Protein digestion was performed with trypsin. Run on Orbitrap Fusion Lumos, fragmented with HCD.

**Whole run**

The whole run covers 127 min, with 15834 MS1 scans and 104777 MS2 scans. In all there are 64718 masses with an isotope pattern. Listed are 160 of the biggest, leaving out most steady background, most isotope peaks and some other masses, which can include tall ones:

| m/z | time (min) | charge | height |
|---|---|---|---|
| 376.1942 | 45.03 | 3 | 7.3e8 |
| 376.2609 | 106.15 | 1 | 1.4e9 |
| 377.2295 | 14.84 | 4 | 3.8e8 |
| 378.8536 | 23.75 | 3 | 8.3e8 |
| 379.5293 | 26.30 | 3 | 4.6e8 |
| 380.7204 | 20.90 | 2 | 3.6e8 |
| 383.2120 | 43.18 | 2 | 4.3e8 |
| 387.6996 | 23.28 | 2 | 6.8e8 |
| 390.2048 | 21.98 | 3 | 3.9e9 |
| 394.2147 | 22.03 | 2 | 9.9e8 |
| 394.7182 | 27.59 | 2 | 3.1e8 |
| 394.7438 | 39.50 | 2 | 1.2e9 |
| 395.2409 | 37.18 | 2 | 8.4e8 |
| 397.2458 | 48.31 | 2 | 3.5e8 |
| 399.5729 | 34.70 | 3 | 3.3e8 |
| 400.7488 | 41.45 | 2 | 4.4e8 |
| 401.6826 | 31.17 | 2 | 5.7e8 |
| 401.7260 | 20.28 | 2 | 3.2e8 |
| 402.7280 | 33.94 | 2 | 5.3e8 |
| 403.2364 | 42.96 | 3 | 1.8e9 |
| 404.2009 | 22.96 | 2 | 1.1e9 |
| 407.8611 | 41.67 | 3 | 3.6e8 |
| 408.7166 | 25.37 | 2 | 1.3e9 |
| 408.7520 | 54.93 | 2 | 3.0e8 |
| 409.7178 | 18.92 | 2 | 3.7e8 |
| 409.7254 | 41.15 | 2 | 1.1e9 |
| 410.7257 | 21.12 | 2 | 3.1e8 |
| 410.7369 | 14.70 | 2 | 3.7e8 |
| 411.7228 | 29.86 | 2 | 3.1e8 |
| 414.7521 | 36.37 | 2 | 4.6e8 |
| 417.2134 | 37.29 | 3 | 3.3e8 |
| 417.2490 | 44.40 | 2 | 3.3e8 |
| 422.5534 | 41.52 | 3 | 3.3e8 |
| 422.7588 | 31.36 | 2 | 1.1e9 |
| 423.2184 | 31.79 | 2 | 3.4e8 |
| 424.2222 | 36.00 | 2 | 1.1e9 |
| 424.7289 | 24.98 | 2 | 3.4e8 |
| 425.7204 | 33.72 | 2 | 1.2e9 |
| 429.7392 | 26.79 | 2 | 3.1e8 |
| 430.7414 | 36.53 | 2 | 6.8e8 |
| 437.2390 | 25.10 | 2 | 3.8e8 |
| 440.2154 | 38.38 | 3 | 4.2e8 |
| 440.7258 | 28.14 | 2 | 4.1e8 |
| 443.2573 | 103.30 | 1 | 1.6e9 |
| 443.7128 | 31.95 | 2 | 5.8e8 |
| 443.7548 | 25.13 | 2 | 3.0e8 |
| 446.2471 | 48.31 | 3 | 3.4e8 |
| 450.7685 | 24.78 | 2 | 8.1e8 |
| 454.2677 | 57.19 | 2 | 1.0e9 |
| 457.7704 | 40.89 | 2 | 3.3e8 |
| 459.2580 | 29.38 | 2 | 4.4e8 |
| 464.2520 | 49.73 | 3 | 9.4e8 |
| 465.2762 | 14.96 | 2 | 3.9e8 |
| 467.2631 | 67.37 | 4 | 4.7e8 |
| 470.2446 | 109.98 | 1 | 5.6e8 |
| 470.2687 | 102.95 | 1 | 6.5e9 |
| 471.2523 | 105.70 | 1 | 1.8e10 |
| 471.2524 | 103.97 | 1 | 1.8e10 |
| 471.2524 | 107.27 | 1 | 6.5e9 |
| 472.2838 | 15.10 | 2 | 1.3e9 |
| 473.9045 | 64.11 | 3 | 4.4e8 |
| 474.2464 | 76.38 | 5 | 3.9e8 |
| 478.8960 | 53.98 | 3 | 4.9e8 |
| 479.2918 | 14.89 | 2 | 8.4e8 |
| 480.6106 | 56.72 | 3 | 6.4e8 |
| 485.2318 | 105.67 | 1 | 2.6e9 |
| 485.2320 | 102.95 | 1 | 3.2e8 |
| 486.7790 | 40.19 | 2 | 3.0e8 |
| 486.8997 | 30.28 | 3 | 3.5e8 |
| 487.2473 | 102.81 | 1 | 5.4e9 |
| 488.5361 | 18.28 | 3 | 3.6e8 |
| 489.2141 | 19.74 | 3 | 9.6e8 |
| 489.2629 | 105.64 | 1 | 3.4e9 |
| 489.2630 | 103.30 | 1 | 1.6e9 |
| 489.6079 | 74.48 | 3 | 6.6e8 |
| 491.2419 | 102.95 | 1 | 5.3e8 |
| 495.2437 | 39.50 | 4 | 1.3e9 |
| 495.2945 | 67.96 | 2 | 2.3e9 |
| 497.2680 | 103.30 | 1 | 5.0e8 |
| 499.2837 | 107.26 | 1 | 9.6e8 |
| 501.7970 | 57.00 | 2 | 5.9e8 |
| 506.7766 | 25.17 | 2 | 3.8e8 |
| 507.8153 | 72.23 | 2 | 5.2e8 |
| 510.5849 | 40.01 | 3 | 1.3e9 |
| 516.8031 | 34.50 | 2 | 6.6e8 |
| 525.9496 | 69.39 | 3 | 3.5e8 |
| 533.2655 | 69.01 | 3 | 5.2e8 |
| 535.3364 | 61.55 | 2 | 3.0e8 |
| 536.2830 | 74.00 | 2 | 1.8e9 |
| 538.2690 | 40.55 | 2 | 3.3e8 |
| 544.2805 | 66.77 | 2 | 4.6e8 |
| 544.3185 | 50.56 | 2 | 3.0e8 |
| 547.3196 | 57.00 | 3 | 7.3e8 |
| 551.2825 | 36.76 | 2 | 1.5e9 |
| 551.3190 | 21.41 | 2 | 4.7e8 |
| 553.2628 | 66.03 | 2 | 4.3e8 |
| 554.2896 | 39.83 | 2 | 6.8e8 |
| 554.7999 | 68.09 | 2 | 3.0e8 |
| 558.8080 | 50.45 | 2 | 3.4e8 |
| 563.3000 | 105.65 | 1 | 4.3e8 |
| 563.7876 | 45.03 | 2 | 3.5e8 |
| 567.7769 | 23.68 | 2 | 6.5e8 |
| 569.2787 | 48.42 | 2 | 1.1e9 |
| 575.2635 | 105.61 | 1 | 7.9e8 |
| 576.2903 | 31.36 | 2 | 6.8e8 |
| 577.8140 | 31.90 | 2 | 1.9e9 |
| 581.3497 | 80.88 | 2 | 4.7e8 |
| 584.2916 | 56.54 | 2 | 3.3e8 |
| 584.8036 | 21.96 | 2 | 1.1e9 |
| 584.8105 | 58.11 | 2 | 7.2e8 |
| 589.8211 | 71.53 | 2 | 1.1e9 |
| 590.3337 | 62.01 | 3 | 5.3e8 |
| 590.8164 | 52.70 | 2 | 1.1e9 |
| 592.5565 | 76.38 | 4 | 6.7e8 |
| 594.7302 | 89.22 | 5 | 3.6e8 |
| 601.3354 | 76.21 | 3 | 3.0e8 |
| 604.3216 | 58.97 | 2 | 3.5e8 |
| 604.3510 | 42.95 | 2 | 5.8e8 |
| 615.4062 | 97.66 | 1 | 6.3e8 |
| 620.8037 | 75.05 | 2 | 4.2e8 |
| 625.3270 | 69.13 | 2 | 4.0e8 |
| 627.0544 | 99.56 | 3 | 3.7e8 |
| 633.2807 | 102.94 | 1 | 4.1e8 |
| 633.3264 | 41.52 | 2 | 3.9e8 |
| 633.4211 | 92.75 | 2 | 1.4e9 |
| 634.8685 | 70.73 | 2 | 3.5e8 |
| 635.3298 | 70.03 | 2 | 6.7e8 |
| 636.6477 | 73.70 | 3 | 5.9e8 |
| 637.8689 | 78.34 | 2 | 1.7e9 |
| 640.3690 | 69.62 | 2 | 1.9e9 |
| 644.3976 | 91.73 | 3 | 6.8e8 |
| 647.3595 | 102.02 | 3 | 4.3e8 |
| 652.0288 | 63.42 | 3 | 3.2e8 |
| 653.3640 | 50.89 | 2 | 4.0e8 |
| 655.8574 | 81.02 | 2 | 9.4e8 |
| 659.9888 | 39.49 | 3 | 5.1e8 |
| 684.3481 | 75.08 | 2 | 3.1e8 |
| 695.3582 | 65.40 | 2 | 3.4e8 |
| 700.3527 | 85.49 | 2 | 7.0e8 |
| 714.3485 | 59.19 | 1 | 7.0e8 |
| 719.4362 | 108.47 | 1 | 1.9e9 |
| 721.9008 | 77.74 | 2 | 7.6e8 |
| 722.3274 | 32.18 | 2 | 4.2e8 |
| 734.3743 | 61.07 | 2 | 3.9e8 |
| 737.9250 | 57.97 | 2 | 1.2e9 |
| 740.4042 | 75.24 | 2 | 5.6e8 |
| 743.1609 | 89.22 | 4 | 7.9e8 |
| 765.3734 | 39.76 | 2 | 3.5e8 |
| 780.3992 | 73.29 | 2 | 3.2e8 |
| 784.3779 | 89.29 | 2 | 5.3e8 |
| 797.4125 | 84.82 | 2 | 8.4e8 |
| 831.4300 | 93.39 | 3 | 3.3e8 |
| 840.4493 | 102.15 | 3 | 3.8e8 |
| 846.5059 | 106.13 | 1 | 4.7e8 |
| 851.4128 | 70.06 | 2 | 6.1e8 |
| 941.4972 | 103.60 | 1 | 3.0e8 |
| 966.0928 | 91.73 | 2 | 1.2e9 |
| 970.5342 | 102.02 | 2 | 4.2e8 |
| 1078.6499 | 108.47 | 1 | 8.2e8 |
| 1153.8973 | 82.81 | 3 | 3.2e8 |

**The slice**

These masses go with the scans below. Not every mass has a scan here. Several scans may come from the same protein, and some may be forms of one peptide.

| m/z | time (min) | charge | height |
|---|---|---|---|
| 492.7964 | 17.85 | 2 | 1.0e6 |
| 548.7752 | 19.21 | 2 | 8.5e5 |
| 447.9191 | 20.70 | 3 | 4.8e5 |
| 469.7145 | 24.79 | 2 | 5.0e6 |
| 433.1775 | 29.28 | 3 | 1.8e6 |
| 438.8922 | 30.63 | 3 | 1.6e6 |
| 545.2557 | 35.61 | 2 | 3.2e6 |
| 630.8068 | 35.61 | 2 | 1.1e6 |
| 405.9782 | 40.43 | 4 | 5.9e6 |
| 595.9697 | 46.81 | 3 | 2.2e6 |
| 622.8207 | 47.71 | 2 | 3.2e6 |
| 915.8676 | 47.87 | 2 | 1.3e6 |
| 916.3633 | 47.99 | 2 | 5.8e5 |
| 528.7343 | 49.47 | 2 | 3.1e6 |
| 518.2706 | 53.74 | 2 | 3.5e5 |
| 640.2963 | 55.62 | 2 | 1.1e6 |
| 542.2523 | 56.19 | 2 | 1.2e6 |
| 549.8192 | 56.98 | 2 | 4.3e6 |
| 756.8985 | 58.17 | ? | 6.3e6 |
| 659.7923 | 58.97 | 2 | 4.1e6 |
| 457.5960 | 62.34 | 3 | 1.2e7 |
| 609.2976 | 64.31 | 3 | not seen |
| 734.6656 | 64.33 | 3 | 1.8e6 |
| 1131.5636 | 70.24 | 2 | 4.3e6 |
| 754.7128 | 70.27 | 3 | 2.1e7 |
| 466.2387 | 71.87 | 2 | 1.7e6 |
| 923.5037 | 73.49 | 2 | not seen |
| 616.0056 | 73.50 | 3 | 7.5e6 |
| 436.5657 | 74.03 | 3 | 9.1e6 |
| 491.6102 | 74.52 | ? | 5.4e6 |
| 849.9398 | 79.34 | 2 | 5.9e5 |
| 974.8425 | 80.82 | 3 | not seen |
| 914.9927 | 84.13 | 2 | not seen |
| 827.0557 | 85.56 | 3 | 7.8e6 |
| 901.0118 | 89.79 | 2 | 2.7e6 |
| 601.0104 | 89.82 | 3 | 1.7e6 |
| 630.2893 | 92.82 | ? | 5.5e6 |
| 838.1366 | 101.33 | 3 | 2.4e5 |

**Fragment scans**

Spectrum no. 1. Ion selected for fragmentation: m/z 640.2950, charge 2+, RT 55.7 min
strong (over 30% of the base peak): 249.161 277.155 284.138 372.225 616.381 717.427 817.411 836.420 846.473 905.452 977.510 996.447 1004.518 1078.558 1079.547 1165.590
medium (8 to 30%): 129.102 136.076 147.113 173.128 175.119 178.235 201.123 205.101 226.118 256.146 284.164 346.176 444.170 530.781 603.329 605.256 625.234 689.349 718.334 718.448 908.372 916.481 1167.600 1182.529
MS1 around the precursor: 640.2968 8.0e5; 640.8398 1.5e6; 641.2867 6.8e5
Best candidate: PWC[Carbamidomethyl]FTTDPQK [confident]
Peaks accounted for: y(1) +K 147.11; y(3) +PQ 372.23; y(6) +TTD 689.35; y(7) +F 836.42; y(8) +C[Carbamidomethyl] 996.45; y(9) +W 1182.53; b(2) +PW 284.14; b(3) +C[Carbamidomethyl] 444.17; b(7) 908.37; y(1)-H2O 129.10; a(2) 256.15

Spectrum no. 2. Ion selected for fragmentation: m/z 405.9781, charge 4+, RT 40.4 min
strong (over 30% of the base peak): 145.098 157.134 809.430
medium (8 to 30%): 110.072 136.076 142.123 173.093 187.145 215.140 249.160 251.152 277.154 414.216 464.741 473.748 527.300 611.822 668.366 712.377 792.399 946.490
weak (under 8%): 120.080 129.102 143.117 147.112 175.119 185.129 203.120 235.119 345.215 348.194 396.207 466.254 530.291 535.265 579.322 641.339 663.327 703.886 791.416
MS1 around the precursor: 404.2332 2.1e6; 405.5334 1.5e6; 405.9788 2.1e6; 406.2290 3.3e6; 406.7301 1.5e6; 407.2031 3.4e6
Best candidate: ITAIYIHPATHQQK [confident]
Peaks accounted for: y(1) +K 147.11; y(5) 641.34; y(6) +A 712.38; y(7) +P 809.43; y(8) +H 946.49; y(8)^2 473.75; y(9)^2 +I 530.29; y(10)^2 +Y 611.82; y(11)^2 +I 668.37; y(12)^2 +A 703.89; b(2) +IT 215.14; y(1)-H2O 129.10; y(7)-H2O 791.42; y(7)-NH3 792.40; y(8)-H2O^2 464.74; a(2) 187.15; int. TA-CO 145.10; int. AI-CO 157.13; int. TA 173.09; int. AI 185.13; int. HP 235.12; int. IY-CO 249.16; int. IH 251.15; int. IY 277.15; int. AIY 348.19; int. YIH 414.22; int. IYIH 527.30; int. PATHQ 535.27; int. PATHQQ 663.33; imm(H) 110.07; imm(Y) 136.08

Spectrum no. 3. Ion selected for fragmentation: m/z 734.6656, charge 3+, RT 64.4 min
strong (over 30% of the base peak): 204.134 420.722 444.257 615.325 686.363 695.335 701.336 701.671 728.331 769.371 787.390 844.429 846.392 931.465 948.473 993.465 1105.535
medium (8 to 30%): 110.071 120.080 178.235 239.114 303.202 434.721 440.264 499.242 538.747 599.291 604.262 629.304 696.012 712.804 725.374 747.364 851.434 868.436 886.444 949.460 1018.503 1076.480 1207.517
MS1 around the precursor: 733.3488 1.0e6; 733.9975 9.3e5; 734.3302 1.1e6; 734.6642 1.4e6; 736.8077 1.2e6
Best candidate: NRNDVFSENMFC[Carbamidomethyl]AGNPATR picked at isotope +2 [fairly confident]
Peaks accounted for: y(4) 444.26; y(6) +GN 615.33; y(7) +A 686.36; y(8) +C[Carbamidomethyl] 846.39; y(9) +F 993.47; b(5) 599.29; b(9) 1076.48; b(9)^2 538.75; b(10) +M 1207.52; b(10)^2 604.26; prec-NH3^3 728.33; imm(F) 120.08

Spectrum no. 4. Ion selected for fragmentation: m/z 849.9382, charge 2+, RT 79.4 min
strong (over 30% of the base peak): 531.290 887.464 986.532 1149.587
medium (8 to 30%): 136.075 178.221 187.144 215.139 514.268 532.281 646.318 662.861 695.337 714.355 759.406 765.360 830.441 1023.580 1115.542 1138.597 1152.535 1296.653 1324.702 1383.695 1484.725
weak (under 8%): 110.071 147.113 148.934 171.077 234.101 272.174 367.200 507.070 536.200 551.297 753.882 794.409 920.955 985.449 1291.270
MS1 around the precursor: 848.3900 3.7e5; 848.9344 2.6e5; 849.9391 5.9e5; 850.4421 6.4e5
Best candidate: TLTSFYVGALDPTASR [confident]
Peaks accounted for: y(5) 531.29; y(6) +D 646.32; y(7) +L 759.41; y(8) +A 830.44; y(9) +G 887.46; y(10) +V 986.53; y(11) +Y 1149.59; y(12) +F 1296.65; y(13) +S 1383.70; y(14) +T 1484.73; b(2) +TL 215.14; y(5)-NH3 514.27; b(5)-H2O 532.28; b(6)-H2O 695.34; b(7)-H2O 794.41; a(2) 187.14; imm(Y) 136.08

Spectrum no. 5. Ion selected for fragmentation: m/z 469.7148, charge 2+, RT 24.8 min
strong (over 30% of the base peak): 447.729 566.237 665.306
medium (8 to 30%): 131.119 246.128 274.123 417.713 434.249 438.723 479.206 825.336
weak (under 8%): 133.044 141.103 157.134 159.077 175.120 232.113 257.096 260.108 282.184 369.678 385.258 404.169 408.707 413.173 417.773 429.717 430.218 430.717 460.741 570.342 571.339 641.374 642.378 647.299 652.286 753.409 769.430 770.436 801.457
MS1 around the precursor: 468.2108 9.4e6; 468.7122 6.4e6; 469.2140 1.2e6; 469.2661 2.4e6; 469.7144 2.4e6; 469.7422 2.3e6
Best candidate: LC[Carbamidomethyl]VSGSC[Carbamidomethyl]R [confident]
Peaks accounted for: y(1) +R 175.12; y(4) +GSC[Carbamidomethyl] 479.21; y(5) +S 566.24; y(6) +V 665.31; y(7) +C[Carbamidomethyl] 825.34; y(7)^2 413.17; b(2) +LC[Carbamidomethyl] 274.12; y(3)-H2O 404.17; y(6)-H2O 647.30; a(2) 246.13; int. C[Carbamidomethyl]V-CO 232.11; int. C[Carbamidomethyl]V 260.11; imm(C(cam)) 133.04
Another precursor seems to contribute: APQAGQPLR [z=2] - y(3) 385.26; y(5) 570.34; y(6) 641.37; y(7) 769.43

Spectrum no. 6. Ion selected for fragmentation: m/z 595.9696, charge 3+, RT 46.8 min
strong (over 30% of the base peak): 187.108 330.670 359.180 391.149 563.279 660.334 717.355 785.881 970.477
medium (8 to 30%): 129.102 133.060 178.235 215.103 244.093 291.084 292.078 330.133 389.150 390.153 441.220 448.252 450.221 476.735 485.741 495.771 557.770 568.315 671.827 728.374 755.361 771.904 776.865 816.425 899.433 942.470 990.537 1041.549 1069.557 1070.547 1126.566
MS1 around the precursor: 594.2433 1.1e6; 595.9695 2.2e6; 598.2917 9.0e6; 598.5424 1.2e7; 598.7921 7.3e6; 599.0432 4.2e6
Best candidate: DQPRPAFSAVGPN[Deamidated]SVSR [fairly confident]
Peaks accounted for: y(4) 448.25; y(5) +N[Deamidated] 563.28; y(6) +P 660.33; y(6)^2 330.67; y(7) +G 717.36; y(7)^2 359.18; y(8) +V 816.43; y(15)^2 771.90; b(2) +DQ 244.09; b(8) 899.43; b(8)^2 450.22; b(9) +A 970.48; b(9)^2 485.74; b(11) +VG 1126.57; b(8)-H2O^2 441.22; b(9)-H2O^2 476.74; int. SV 187.11

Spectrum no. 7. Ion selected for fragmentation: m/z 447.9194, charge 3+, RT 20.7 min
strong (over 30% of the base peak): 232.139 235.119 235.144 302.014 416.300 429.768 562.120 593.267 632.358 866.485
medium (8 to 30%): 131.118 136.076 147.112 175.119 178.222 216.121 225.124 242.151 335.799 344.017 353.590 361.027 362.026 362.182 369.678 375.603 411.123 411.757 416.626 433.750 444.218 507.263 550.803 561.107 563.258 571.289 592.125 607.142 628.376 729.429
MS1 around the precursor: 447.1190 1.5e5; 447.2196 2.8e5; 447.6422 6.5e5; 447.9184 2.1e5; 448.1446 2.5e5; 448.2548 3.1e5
Best candidate: IQPHHTPDLRK [confident]
Peaks accounted for: y(1) +K 147.11; y(3) +LR 416.30; y(5) +PD 628.38; y(6) +T 729.43; y(7) +H 866.49; y(7)^2 433.75; y(9)^2 +PH 550.80; b(2) +IQ 242.15; b(2)-NH3 225.12

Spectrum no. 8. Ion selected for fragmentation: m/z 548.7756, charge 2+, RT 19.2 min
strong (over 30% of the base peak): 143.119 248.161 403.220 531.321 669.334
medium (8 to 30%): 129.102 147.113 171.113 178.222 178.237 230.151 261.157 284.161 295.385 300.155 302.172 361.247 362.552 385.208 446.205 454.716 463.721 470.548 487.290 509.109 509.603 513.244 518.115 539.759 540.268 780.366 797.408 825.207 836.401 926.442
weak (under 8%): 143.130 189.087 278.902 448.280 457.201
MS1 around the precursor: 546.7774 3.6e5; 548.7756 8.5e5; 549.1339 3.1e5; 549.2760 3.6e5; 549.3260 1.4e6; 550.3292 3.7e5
Best candidate: GLEQGVHDNK [confident]
Peaks accounted for: y(1) +K 147.11; y(2) +N 261.16; y(4) +HD 513.24; y(6) +GV 669.33; y(8) +EQ 926.44; y(8)^2 463.72; b(2) +GL 171.11; b(3) +E 300.16; b(8) 836.40; y(1)-H2O 129.10; y(7)-NH3 780.37; y(8)-H2O^2 454.72; a(2) 143.12; prec-NH3^2 540.27

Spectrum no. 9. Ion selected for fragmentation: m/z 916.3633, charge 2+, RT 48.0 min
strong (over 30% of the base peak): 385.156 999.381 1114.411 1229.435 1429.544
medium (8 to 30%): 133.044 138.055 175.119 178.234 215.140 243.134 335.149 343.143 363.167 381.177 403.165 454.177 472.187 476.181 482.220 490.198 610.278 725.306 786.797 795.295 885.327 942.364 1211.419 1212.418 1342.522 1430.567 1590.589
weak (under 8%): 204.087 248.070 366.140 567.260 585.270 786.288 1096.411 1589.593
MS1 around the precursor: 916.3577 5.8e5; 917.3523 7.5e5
Best candidate: EIC[Carbamidomethyl]SLDN[Deamidated]GGC[Carbamidomethyl]DQFC[Carbamidomethyl]R [confident]
Peaks accounted for: y(1) +R 175.12; y(2) +C[Carbamidomethyl] 335.15; y(3) +F 482.22; y(4) +Q 610.28; y(5) +D 725.31; y(6) +C[Carbamidomethyl] 885.33; y(7) +G 942.36; y(8) +G 999.38; y(9) +N[Deamidated] 1114.41; y(10) +D 1229.44; y(11) +L 1342.52; y(12) +S 1429.54; y(13) +C[Carbamidomethyl] 1589.59; y(13)^2 795.30; b(2) +EI 243.13; b(3) +C[Carbamidomethyl] 403.17; b(4) +S 490.20; y(10)-H2O 1211.42; y(10)-NH3 1212.42; y(13)-H2O^2 786.29; b(3)-H2O 385.16; b(4)-H2O 472.19; b(5)-H2O 585.27; a(2) 215.14; int. C[Carbamidomethyl]S 248.07; int. C[Carbamidomethyl]SLD 476.18; imm(C(cam)) 133.04; y(13)-H2O^2 isotope 786.80; y(13) isotope 1590.59

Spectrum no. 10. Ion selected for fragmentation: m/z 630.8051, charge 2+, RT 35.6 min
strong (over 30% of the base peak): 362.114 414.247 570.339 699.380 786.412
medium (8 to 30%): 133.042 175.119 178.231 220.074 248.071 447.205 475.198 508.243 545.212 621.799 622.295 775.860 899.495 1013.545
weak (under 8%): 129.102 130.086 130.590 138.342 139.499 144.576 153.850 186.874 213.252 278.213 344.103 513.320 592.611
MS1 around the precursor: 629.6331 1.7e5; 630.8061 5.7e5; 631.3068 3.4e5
Best candidate: C[Carbamidomethyl]SNLSEGVPAAR [confident]
Peaks accounted for: y(1) +R 175.12; y(4) +PAA 414.25; y(5) +V 513.32; y(6) +G 570.34; y(7) +E 699.38; y(8) +S 786.41; y(9) +L 899.50; y(10) +N 1013.55; b(2) +C[Carbamidomethyl]S 248.07; b(3) +N 362.11; b(4) +L 475.20; b(3)-H2O 344.10; a(1) 133.04; a(2) 220.07; a(4) 447.21; prec-H2O^2 621.80; prec-NH3^2 622.30

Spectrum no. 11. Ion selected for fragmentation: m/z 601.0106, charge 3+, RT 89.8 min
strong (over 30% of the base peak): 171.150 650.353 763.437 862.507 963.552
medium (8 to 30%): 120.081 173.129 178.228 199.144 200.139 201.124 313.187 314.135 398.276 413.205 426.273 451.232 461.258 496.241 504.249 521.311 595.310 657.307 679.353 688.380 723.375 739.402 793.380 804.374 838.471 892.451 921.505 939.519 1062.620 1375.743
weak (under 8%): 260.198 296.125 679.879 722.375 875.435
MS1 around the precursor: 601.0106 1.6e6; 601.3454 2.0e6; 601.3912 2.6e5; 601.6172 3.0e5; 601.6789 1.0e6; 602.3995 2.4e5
Best candidate: VVNLPSEVTVLEFNIK [confident]
Peaks accounted for: y(2) +IK 260.20; y(4) +FN 521.31; y(5) +E 650.35; y(6) +L 763.44; y(7) +V 862.51; y(8) +T 963.55; y(9) +V 1062.62; y(12) +PSE 1375.74; y(12)^2 688.38; b(2) +VV 199.14; b(3) +N 313.19; b(4) +L 426.27; b(7) +PSE 739.40; b(8) +V 838.47; b(9) +T 939.52; b(7)-NH3 722.38; b(9)-H2O 921.51; a(2) 171.15; a(4) 398.28; int. VT-CO 173.13; int. VT 201.12; int. PSE-H2O 296.13; int. PSE 314.14; int. PSEV 413.21; int. LEFN 504.25; imm(F) 120.08

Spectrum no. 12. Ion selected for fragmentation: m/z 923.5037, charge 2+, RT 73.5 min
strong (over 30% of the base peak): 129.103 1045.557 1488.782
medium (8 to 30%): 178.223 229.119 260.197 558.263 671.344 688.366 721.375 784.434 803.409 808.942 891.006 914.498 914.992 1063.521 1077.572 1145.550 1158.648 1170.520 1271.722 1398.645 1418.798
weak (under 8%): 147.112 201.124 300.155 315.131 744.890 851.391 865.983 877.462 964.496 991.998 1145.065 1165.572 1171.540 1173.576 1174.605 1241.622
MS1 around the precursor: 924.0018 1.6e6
Best candidate: QGEIFLLPAGVPHSPQR [fairly confident]
Peaks accounted for: y(6) 721.38; y(8) +GV 877.46; y(10) +PA 1045.56; y(11) +L 1158.65; y(12) +L 1271.72; y(13) +F 1418.80; b(3) +QGE 315.13; b(6) +IFL 688.37; y(7)-NH3 803.41; b(5)-NH3 558.26; b(6)-NH3 671.34; b(7)-NH3 784.43; prec-H2O^2 914.50; prec-NH3^2 914.99; int. GEI 300.16

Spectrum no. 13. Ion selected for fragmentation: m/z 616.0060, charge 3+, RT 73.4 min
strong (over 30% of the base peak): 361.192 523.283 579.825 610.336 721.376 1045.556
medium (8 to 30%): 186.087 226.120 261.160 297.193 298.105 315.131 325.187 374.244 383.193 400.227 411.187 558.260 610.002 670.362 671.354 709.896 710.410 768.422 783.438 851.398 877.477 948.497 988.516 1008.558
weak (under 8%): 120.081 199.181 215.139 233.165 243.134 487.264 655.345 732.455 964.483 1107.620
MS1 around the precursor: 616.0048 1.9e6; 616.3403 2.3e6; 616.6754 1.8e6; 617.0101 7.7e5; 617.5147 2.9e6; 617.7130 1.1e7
Same neutral mass as scan 12, in a different charge state and at about the same time. The peaks in common include scan 12's b(3), y(6) and y(10).
Best candidate: QGEIFLLPAGVPHSPQR [confident]
Peaks accounted for: y(3) +PQR 400.23; y(4) +S 487.26; y(6) +PH 721.38; y(6)^2 361.19; y(9) +AGV 948.50; y(10) +P 1045.56; y(10)^2 523.28; y(11)^2 +L 579.83; y(13)^2 +FL 709.90; b(2) +QG 186.09; b(3) +E 315.13; b(3)-NH3 298.11; b(4)-NH3 411.19; b(5)-NH3 558.26; b(6)-H2O 670.36; b(7)-H2O 783.44; b(10)-H2O 1008.56; b(11)-H2O 1107.62; prec-H2O^3 610.00; prec-NH3^3 610.34; int. EI-CO 215.14; int. PQ 226.12; int. IF-CO 233.17; int. EI 243.13; int. IF 261.16; int. PAGV 325.19; int. IFL 374.24; imm(F) 120.08

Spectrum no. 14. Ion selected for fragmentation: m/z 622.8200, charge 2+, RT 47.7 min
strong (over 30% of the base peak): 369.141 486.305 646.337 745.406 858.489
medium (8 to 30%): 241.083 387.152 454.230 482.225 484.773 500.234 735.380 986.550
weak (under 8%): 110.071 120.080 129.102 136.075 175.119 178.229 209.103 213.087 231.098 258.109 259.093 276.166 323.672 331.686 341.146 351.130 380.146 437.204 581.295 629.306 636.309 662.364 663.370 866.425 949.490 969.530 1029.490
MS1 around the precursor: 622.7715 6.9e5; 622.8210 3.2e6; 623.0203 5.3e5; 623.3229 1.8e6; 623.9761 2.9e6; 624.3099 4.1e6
Best candidate: EEQLVC[Carbamidomethyl]PITR [confident]
Peaks accounted for: y(1) +R 175.12; y(2) +T 276.17; y(4) +PI 486.31; y(5) +C[Carbamidomethyl] 646.34; y(5)^2 323.67; y(6) +V 745.41; y(7) +L 858.49; y(8) +Q 986.55; b(2) +EE 259.09; b(3) +Q 387.15; b(4) +L 500.23; y(5)-NH3 629.31; y(8)-NH3 969.53; y(8)-H2O^2 484.77; b(2)-H2O 241.08; b(3)-H2O 369.14; b(4)-H2O 482.23; b(5)-H2O 581.30; a(2) 231.10; int. EQ 258.11
Another precursor seems to contribute: TDYMVGSYGPR [z=2] - b(3) 380.15; y(6) 636.31; y(7) 735.38; y(8) 866.43; y(9) 1029.49

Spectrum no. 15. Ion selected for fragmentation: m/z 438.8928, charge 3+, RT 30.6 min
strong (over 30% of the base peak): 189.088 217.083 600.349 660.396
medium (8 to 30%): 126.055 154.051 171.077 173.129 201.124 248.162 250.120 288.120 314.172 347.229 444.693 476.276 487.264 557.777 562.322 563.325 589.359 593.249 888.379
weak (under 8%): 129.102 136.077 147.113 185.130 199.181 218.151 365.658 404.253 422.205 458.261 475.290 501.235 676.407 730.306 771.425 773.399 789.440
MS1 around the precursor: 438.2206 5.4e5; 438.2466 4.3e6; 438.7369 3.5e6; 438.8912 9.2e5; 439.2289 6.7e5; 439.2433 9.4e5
Best candidate: TVLISAHGNSC[Carbamidomethyl]R [fairly confident]
Peaks accounted for: y(5) 593.25; y(6) +H 730.31; y(6)^2 365.66; y(8) +SA 888.38; y(8)^2 444.69; y(9)^2 +I 501.24; y(10)^2 +L 557.78; b(2) +TV 201.12; y(5)-H2O^2 288.12; a(2) 173.13
Another precursor seems to contribute: SEALEVTK [z=2] - y(1) 147.11; b(2) 217.08; y(2) 248.16; y(3) 347.23; y(4) 476.28; y(5) 589.36; y(6) 660.40; y(7) 789.44

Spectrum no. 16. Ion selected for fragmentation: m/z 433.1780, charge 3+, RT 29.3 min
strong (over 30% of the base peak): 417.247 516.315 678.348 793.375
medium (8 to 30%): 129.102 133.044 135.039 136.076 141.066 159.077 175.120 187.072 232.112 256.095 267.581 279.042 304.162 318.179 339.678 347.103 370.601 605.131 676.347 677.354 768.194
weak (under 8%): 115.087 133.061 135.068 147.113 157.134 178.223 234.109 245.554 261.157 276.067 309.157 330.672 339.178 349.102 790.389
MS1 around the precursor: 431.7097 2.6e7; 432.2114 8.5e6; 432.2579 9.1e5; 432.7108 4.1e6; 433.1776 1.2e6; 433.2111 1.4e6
Best candidate: NHGQDYLVGNK plus an iron(III) ion in place of three protons (+52.911 Da), site not determined [fairly confident]
Peaks accounted for: y(1) +K 147.11; y(2) +N 261.16; y(3) +G 318.18; y(4) +V 417.25; b(5) 605.13; b(6) +Y 768.19; y(1)-H2O 129.10; imm(Y) 136.08

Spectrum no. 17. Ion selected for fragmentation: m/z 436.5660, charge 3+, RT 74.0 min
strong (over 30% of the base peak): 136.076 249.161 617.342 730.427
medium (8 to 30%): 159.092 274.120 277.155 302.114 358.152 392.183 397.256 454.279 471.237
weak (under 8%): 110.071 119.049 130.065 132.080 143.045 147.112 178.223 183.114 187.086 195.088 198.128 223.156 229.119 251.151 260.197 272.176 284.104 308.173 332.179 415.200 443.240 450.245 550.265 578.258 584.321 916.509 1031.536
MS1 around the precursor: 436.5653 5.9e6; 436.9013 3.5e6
Best candidate: YLDWIYGHIK [confident]
Peaks accounted for: y(1) +K 147.11; y(2) +I 260.20; y(3) +H 397.26; y(4) +G 454.28; y(5) +Y 617.34; y(6) +I 730.43; y(7) +W 916.51; y(8) +D 1031.54; b(2) +YL 277.16; b(3) +D 392.18; b(4) +W 578.26; y(7)-NH3^2 450.25; a(2) 249.16; a(4) 550.27; int. GH 195.09; int. HI-CO 223.16; int. LD 229.12; int. HI 251.15; int. DW-CO 274.12; int. DW 302.11; int. GHI 308.17; int. YGH 358.15; int. LDW 415.20; int. IYGH 471.24; imm(H) 110.07; imm(Y) 136.08; imm(W) 159.09

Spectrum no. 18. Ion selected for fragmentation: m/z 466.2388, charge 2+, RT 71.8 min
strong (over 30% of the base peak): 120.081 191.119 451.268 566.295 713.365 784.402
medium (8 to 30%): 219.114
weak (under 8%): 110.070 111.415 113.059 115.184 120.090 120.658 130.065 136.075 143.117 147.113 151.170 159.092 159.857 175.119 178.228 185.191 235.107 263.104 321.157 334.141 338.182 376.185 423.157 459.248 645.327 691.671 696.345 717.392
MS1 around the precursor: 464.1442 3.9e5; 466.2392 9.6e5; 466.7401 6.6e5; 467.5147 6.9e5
Best candidate: FAFDLYR [confident]
Peaks accounted for: y(1) +R 175.12; y(2) +Y 338.18; y(3) +L 451.27; y(4) +D 566.30; y(5) +F 713.37; y(6) +A 784.40; b(2) +FA 219.11; y(2)-NH3 321.16; a(2) 191.12; int. FD-CO 235.11; int. FD 263.10; int. AFD 334.14; int. FDL 376.19; imm(F) 120.08; imm(Y) 136.08

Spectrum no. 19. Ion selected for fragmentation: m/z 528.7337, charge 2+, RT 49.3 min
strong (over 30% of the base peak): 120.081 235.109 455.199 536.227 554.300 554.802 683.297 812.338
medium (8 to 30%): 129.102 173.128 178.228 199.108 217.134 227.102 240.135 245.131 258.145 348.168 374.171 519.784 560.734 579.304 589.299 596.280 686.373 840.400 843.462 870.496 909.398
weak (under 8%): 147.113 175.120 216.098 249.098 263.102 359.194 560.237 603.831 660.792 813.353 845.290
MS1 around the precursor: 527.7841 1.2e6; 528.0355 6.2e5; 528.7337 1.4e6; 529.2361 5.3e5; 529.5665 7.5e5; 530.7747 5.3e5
Best candidate: FPEFGSC[Carbamidomethyl]GR [confident]
Peaks accounted for: y(1) +R 175.12; y(5) 536.23; y(6) +F 683.30; y(7) +E 812.34; y(8) +P 909.40; y(8)^2 455.20; b(2) +FP 245.13; b(3) +E 374.17; a(2) 217.13; int. PE-CO 199.11; int. PE 227.10; imm(F) 120.08

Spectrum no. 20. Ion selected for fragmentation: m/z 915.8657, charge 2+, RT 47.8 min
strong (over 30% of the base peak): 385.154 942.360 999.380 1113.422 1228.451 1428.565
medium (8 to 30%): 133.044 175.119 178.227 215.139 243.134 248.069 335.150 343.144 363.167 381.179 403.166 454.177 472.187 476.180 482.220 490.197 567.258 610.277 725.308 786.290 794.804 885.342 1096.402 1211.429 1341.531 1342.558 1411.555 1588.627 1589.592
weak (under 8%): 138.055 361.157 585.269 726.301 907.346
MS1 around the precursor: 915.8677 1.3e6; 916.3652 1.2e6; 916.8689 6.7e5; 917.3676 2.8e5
Relative to scan 9, this peptide measures about 1.00 Da lighter. The peaks in common include scan 9's y(1), y(2), y(3), y(4), y(5), y(6), y(7) and y(8). Shifted by that mass, divided by the ion's charge: scan 9's y(9) to 1113.42, y(10) to 1228.45, y(11) to 1341.53, y(12) to 1428.57, y(13)^2 to 794.80.
Best candidate: EIC[Carbamidomethyl]SLDNGGC[Carbamidomethyl]DQFC[Carbamidomethyl]R [confident]
Peaks accounted for: y(1) +R 175.12; y(2) +C[Carbamidomethyl] 335.15; y(3) +F 482.22; y(4) +Q 610.28; y(5) +D 725.31; y(6) +C[Carbamidomethyl] 885.34; y(7) +G 942.36; y(8) +G 999.38; y(9) +N 1113.42; y(10) +D 1228.45; y(11) +L 1341.53; y(12) +S 1428.57; y(13)^2 +C[Carbamidomethyl] 794.80; b(2) +EI 243.13; b(3) +C[Carbamidomethyl] 403.17; b(4) +S 490.20; y(9)-NH3 1096.40; y(10)-NH3 1211.43; y(13)-NH3^2 786.29; b(3)-H2O 385.15; b(4)-H2O 472.19; b(5)-H2O 585.27; a(2) 215.14; prec-NH3^2 907.35; int. C[Carbamidomethyl]S 248.07; int. IC[Carbamidomethyl]S-H2O 343.14; int. IC[Carbamidomethyl]S 361.16; int. C[Carbamidomethyl]SLD 476.18; imm(C(cam)) 133.04

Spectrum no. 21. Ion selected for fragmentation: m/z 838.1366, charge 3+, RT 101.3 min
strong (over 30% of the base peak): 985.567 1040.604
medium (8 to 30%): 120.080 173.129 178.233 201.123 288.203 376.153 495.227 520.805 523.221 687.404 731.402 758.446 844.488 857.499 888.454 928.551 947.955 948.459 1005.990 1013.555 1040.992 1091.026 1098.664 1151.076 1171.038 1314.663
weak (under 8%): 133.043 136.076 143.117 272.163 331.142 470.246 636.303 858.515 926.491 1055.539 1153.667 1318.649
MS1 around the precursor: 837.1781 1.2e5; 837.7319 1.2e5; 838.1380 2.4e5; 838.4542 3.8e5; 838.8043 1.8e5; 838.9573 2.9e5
Best candidate: TVALSSAGGLSPMAAVLGAVAAQEVLK picked at isotope +1 [fairly confident]
Peaks accounted for: y(6) 687.40; y(7) +A 758.45; y(8) +V 857.50; y(9) +A 928.55; y(10) +G 985.57; y(11) +L 1098.66; b(2) +TV 201.12; b(3) +A 272.16; b(15) 1314.66; b(11)-H2O 926.49; a(2) 173.13; int. PMAAV 470.25

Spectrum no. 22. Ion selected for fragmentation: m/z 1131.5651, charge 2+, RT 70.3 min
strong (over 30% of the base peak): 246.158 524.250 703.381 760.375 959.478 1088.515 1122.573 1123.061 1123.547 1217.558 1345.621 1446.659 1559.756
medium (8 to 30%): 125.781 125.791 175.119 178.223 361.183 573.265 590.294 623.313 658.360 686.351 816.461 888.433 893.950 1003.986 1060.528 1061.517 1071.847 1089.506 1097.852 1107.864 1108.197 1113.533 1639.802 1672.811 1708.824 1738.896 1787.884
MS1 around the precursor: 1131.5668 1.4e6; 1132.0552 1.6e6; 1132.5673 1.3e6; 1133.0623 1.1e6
Best candidate: AALGYNILTQEEAQHVYDAR [confident]
Peaks accounted for: y(1) +R 175.12; y(2) +A 246.16; y(3) +D 361.18; y(4) +Y 524.25; y(5) +V 623.31; y(6) +H 760.38; y(7) +Q 888.43; y(8) +A 959.48; y(9) +E 1088.52; y(10) +E 1217.56; y(11) +Q 1345.62; y(12) +T 1446.66; y(13) +L 1559.76; y(14) +I 1672.81; y(15)^2 +N 893.95; y(17)^2 +GY 1003.99; y(18)^2 +L 1060.53; b(6) 590.29; b(7) +I 703.38; b(8) +L 816.46; b(15) 1639.80; b(16) +V 1738.90; b(6)-NH3 573.27; b(7)-NH3 686.35; prec-H2O^2 1122.57; prec-NH3^2 1123.06

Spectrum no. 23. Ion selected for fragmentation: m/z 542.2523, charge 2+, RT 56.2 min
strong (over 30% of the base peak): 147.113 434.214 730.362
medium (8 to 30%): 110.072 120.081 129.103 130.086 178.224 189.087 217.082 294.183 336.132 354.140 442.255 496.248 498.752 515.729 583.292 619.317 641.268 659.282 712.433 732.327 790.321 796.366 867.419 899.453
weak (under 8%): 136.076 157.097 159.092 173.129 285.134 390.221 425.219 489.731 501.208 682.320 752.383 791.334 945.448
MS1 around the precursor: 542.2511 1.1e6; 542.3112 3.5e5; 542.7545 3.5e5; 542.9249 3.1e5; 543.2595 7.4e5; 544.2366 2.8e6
Best candidate: SEHFSAMFK [confident]
Peaks accounted for: y(1) +K 147.11; y(2) +F 294.18; y(3) +M 425.22; y(5) +SA 583.29; y(6) +F 730.36; y(7) +H 867.42; y(7)^2 434.21; b(2) +SE 217.08; b(3) +H 354.14; b(4) +F 501.21; b(6) +SA 659.28; b(7) +M 790.32; y(1)-H2O 129.10; y(1)-NH3 130.09; y(8)-H2O^2 489.73; b(3)-H2O 336.13; b(6)-H2O 641.27; a(2) 189.09; int. HF 285.13; imm(H) 110.07; imm(F) 120.08

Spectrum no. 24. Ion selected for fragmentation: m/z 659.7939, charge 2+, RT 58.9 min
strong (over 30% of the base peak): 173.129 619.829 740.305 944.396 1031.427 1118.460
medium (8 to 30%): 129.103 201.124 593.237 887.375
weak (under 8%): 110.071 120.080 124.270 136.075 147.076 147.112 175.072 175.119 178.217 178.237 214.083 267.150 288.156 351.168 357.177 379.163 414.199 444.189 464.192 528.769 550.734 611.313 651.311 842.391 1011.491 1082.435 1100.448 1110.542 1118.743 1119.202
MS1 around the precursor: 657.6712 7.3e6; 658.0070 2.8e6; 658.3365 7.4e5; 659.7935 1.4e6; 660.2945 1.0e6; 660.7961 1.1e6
Best candidate: SISSGFFEC[Carbamidomethyl]ER [confident]
Peaks accounted for: y(1) +R 175.12; y(3) +C[Carbamidomethyl]E 464.19; y(4) +E 593.24; y(5) +F 740.31; y(6) +F 887.38; y(6)^2 444.19; y(7) +G 944.40; y(8) +S 1031.43; y(9) +S 1118.46; b(2) +SI 201.12; b(3) +S 288.16; y(9)-H2O 1100.45; y(9)-H2O^2 550.73; b(4)-H2O 357.18; b(5)-H2O 414.20; a(2) 173.13; int. SS-CO 147.08; int. SS 175.07; int. SSGF 379.16; imm(F) 120.08

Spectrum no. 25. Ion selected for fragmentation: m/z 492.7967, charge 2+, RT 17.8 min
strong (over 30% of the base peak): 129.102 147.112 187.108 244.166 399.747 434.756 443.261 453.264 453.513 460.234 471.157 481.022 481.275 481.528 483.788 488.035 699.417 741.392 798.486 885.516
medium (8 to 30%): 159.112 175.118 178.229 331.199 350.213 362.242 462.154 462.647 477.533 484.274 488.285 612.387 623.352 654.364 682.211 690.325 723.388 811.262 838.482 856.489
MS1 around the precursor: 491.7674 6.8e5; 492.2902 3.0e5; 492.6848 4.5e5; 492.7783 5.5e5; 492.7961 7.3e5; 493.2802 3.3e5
Best candidate: VSVSHISKK [confident]
Peaks accounted for: y(1) +K 147.11; y(3) +SK 362.24; y(5) +HI 612.39; y(6) +S 699.42; y(6)^2 350.21; y(7) +V 798.49; y(7)^2 399.75; y(8) +S 885.52; y(8)^2 443.26; b(2) +VS 187.11; b(6) 623.35; b(8) +SK 838.48; y(1)-H2O 129.10; y(8)-NH3^2 434.76; a(2) 159.11; prec-H2O^2 483.79

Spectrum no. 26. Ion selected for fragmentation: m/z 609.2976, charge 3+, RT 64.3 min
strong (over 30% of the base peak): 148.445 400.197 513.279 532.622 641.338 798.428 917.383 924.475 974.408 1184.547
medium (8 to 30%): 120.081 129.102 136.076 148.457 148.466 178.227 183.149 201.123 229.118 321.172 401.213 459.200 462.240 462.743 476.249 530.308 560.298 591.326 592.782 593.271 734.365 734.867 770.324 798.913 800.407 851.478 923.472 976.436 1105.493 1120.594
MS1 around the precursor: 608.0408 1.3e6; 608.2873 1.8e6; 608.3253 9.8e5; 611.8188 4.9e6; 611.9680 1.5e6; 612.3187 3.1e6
Best candidate: RDQIQPLGFC[Carbamidomethyl]DFNSK picked at isotope +1 [fairly confident]
Peaks accounted for: y(6) 770.32; y(7) +F 917.38; y(7)^2 459.20; y(8) +G 974.41; y(10) +PL 1184.55; y(10)^2 592.78; b(3) +RDQ 400.20; b(4) +I 513.28; b(5) +Q 641.34; b(5)^2 321.17; b(7) +PL 851.48; y(1)-H2O 129.10; imm(F) 120.08

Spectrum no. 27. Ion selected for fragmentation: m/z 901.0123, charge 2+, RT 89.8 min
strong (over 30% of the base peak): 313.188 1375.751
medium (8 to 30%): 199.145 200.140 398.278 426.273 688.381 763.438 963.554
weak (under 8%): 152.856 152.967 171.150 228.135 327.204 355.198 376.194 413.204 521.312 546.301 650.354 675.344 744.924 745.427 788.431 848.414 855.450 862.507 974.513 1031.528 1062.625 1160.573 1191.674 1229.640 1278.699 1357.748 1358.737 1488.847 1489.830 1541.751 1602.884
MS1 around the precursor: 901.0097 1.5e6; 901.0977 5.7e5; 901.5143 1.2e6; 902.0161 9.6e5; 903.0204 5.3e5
Same neutral mass as scan 11, in a different charge state and at about the same time. The peaks in common include scan 11's y(4), y(5), y(6), y(7), y(8), y(9), y(12) and y(12)^2.
Best candidate: VVNLPSEVTVLEFNIK [confident]
Peaks accounted for: y(4) 521.31; y(5) +E 650.35; y(6) +L 763.44; y(7) +V 862.51; y(8) +T 963.55; y(9) +V 1062.63; y(10) +E 1191.67; y(11) +S 1278.70; y(12) +P 1375.75; y(12)^2 688.38; y(13) +L 1488.85; y(13)^2 744.92; y(14) +N 1602.88; b(2) +VV 199.15; b(3) +N 313.19; b(4) +L 426.27; y(6)-H2O 745.43; y(12)-H2O 1357.75; y(12)-NH3 1358.74; a(2) 171.15; a(4) 398.28; int. NL-CO 200.14; int. NL 228.14; int. VNL 327.20; int. PSEV 413.20

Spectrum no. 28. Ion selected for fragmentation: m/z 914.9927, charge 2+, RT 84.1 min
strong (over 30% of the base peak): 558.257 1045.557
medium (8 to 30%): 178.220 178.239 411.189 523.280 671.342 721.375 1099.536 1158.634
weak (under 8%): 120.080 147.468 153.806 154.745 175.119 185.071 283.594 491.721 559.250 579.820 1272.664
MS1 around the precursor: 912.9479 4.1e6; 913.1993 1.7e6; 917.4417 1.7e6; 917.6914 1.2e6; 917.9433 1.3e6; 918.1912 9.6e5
Relative to scan 12, the neutral mass is about 17.02 Da lighter. The peaks in common include that scan's y(6), y(10) and y(11). Moved by the same mass: scan 12's b(6) to 671.34.
Best candidate: [Gln->pyro-Glu]-QGEIFLLPAGVPHSPQR [fairly confident]
Peaks accounted for: y(1) +R 175.12; y(6) 721.38; y(10) 1045.56; y(10)^2 523.28; y(11) +L 1158.63; y(11)^2 579.82; b(4) 411.19; b(5) +F 558.26; b(6) +L 671.34; imm(F) 120.08

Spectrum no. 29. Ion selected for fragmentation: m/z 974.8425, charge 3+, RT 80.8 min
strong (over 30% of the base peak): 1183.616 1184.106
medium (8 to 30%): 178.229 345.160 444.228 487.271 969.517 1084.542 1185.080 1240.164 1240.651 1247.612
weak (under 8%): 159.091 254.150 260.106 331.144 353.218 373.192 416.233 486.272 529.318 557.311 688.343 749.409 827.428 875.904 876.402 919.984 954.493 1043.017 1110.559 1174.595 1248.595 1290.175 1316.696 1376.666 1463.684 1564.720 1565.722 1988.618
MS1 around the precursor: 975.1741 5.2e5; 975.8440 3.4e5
Best candidate: IAC[Carbamidomethyl]VLPALMDGIQSHPHKPFYTIGEK [fairly confident]
Peaks accounted for: y(8) 954.49; y(11) +PHK 1316.70; y(16)^2 919.98; y(18)^2 +MD 1043.02; y(21)^2 +PAL 1183.62; b(3) +IAC[Carbamidomethyl] 345.16; b(4) +V 444.23; b(5) +L 557.31; b(9) 969.52; b(10) +D 1084.54; y(21)-H2O^2 1174.60; a(4) 416.23; a(5) 529.32; int. AC[Carbamidomethyl]V 331.14; int. C[Carbamidomethyl]VL 373.19

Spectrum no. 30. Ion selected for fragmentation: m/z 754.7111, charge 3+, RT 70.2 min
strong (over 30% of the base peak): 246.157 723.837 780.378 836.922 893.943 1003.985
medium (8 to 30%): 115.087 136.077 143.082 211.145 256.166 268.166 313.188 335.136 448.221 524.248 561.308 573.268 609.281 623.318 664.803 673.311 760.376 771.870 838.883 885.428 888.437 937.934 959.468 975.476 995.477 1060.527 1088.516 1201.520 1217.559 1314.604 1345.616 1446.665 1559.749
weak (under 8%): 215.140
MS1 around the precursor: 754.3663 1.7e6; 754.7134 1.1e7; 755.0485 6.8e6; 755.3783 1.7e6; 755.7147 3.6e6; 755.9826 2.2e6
Same neutral mass as scan 22, in a different charge state and at about the same time. The peaks in common include scan 22's y(9), y(10), y(11), y(12), y(13), y(15)^2, y(17)^2 and y(18)^2.
Best candidate: AALGYNILTQEEAQHVYDAR [confident]
Peaks accounted for: y(2) +AR 246.16; y(4) +YD 524.25; y(5) +V 623.32; y(6) +H 760.38; y(7) +Q 888.44; y(8) +A 959.47; y(9) +E 1088.52; y(10) +E 1217.56; y(10)^2 609.28; y(11) +Q 1345.62; y(11)^2 673.31; y(12) +T 1446.67; y(12)^2 723.84; y(13) +L 1559.75; y(13)^2 780.38; y(14)^2 +I 836.92; y(15)^2 +N 893.94; y(16)^2 +Y 975.48; y(17)^2 +G 1003.99; y(18)^2 +L 1060.53; b(2) +AA 143.08; b(3) +L 256.17; b(4) +G 313.19; y(11)-NH3^2 664.80; y(13)-NH3^2 771.87; y(15)-NH3^2 885.43; y(17)-NH3^2 995.48; b(6)-NH3 573.27; a(2) 115.09; int. LT 215.14; int. GYN 335.14; int. LGYN 448.22; imm(Y) 136.08

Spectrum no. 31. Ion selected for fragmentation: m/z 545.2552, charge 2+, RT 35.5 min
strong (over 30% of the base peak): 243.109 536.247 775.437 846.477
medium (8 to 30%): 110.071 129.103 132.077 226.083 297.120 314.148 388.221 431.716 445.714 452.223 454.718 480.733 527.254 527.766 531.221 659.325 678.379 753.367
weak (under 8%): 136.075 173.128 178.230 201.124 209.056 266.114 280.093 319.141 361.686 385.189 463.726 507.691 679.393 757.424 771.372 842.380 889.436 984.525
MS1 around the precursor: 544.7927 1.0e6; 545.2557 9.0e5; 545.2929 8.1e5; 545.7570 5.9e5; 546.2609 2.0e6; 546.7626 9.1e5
Best candidate: EGPFKPDHY [confident]
Peaks accounted for: y(2) +HY 319.14; y(4) +PD 531.22; y(4)^2 266.11; y(7)^2 +PFK 452.22; y(8)^2 +G 480.73; b(7) 771.37; b(8)^2 +H 454.72; b(8)-H2O^2 445.71; prec-H2O^2 536.25; imm(H) 110.07; imm(Y) 136.08

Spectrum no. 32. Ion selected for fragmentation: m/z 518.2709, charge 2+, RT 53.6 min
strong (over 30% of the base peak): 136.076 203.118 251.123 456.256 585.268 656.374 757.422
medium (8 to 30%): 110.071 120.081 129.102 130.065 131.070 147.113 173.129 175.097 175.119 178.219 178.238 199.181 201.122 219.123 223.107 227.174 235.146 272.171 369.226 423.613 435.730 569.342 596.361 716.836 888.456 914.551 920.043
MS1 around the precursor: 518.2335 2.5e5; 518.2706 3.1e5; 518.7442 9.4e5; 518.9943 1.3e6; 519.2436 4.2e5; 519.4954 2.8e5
Best candidate: FMTSLSPPR [confident]
Peaks accounted for: y(1) +R 175.12; y(2) +P 272.17; y(3) +P 369.23; y(4) +S 456.26; y(5) +L 569.34; y(6) +S 656.37; y(7) +T 757.42; y(8) +M 888.46; y(8)-H2O^2 435.73; a(2) 251.12; int. SL-CO 173.13; int. SL 201.12; imm(F) 120.08

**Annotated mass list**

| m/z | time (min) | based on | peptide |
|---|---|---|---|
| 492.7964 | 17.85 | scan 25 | VSVSHISKK |
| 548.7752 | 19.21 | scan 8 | GLEQGVHDNK |
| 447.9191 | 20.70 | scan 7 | IQPHHTPDLRK |
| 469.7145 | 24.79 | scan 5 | LC[Carbamidomethyl]VSGSC[Carbamidomethyl]R |
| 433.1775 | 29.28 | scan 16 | NHGQDYLVGNK with an iron(III) ion in place of three protons (+52.911 Da); the site is not settled |
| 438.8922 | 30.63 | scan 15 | TVLISAHGNSC[Carbamidomethyl]R |
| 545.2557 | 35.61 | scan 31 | EGPFKPDHY |
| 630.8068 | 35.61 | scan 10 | C[Carbamidomethyl]SNLSEGVPAAR |
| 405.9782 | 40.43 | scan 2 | ITAIYIHPATHQQK |
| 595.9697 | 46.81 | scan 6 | DQPRPAFSAVGPN[Deamidated]SVSR |
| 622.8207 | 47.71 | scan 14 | EEQLVC[Carbamidomethyl]PITR |
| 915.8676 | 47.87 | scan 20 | EIC[Carbamidomethyl]SLDNGGC[Carbamidomethyl]DQFC[Carbamidomethyl]R |
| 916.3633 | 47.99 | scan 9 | EIC[Carbamidomethyl]SLDN[Deamidated]GGC[Carbamidomethyl]DQFC[Carbamidomethyl]R |
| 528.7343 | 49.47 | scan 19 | FPEFGSC[Carbamidomethyl]GR |
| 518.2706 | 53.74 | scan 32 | FMTSLSPPR |
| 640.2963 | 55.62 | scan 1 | PWC[Carbamidomethyl]FTTDPQK |
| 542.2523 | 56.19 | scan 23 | SEHFSAMFK |
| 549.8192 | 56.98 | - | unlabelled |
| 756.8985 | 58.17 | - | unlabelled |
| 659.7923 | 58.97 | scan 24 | SISSGFFEC[Carbamidomethyl]ER |
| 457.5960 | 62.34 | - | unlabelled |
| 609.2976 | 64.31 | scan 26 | RDQIQPLGFC[Carbamidomethyl]DFNSK picked at isotope +1 |
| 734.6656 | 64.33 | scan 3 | NRNDVFSENMFC[Carbamidomethyl]AGNPATR picked at isotope +2 |
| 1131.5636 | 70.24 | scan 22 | AALGYNILTQEEAQHVYDAR |
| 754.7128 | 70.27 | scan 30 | AALGYNILTQEEAQHVYDAR |
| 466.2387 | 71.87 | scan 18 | FAFDLYR |
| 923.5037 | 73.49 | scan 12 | QGEIFLLPAGVPHSPQR |
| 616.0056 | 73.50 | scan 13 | QGEIFLLPAGVPHSPQR |
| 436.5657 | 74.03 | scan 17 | YLDWIYGHIK |
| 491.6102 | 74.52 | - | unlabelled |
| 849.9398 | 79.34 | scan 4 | TLTSFYVGALDPTASR |
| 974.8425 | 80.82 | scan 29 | IAC[Carbamidomethyl]VLPALMDGIQSHPHKPFYTIGEK |
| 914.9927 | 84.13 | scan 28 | [Gln->pyro-Glu]-QGEIFLLPAGVPHSPQR |
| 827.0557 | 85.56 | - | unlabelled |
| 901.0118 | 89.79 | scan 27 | VVNLPSEVTVLEFNIK |
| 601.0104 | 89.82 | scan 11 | VVNLPSEVTVLEFNIK |
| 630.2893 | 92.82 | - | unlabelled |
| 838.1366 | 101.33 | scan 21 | TVALSSAGGLSPMAAVLGAVAAQEVLK picked at isotope +1 |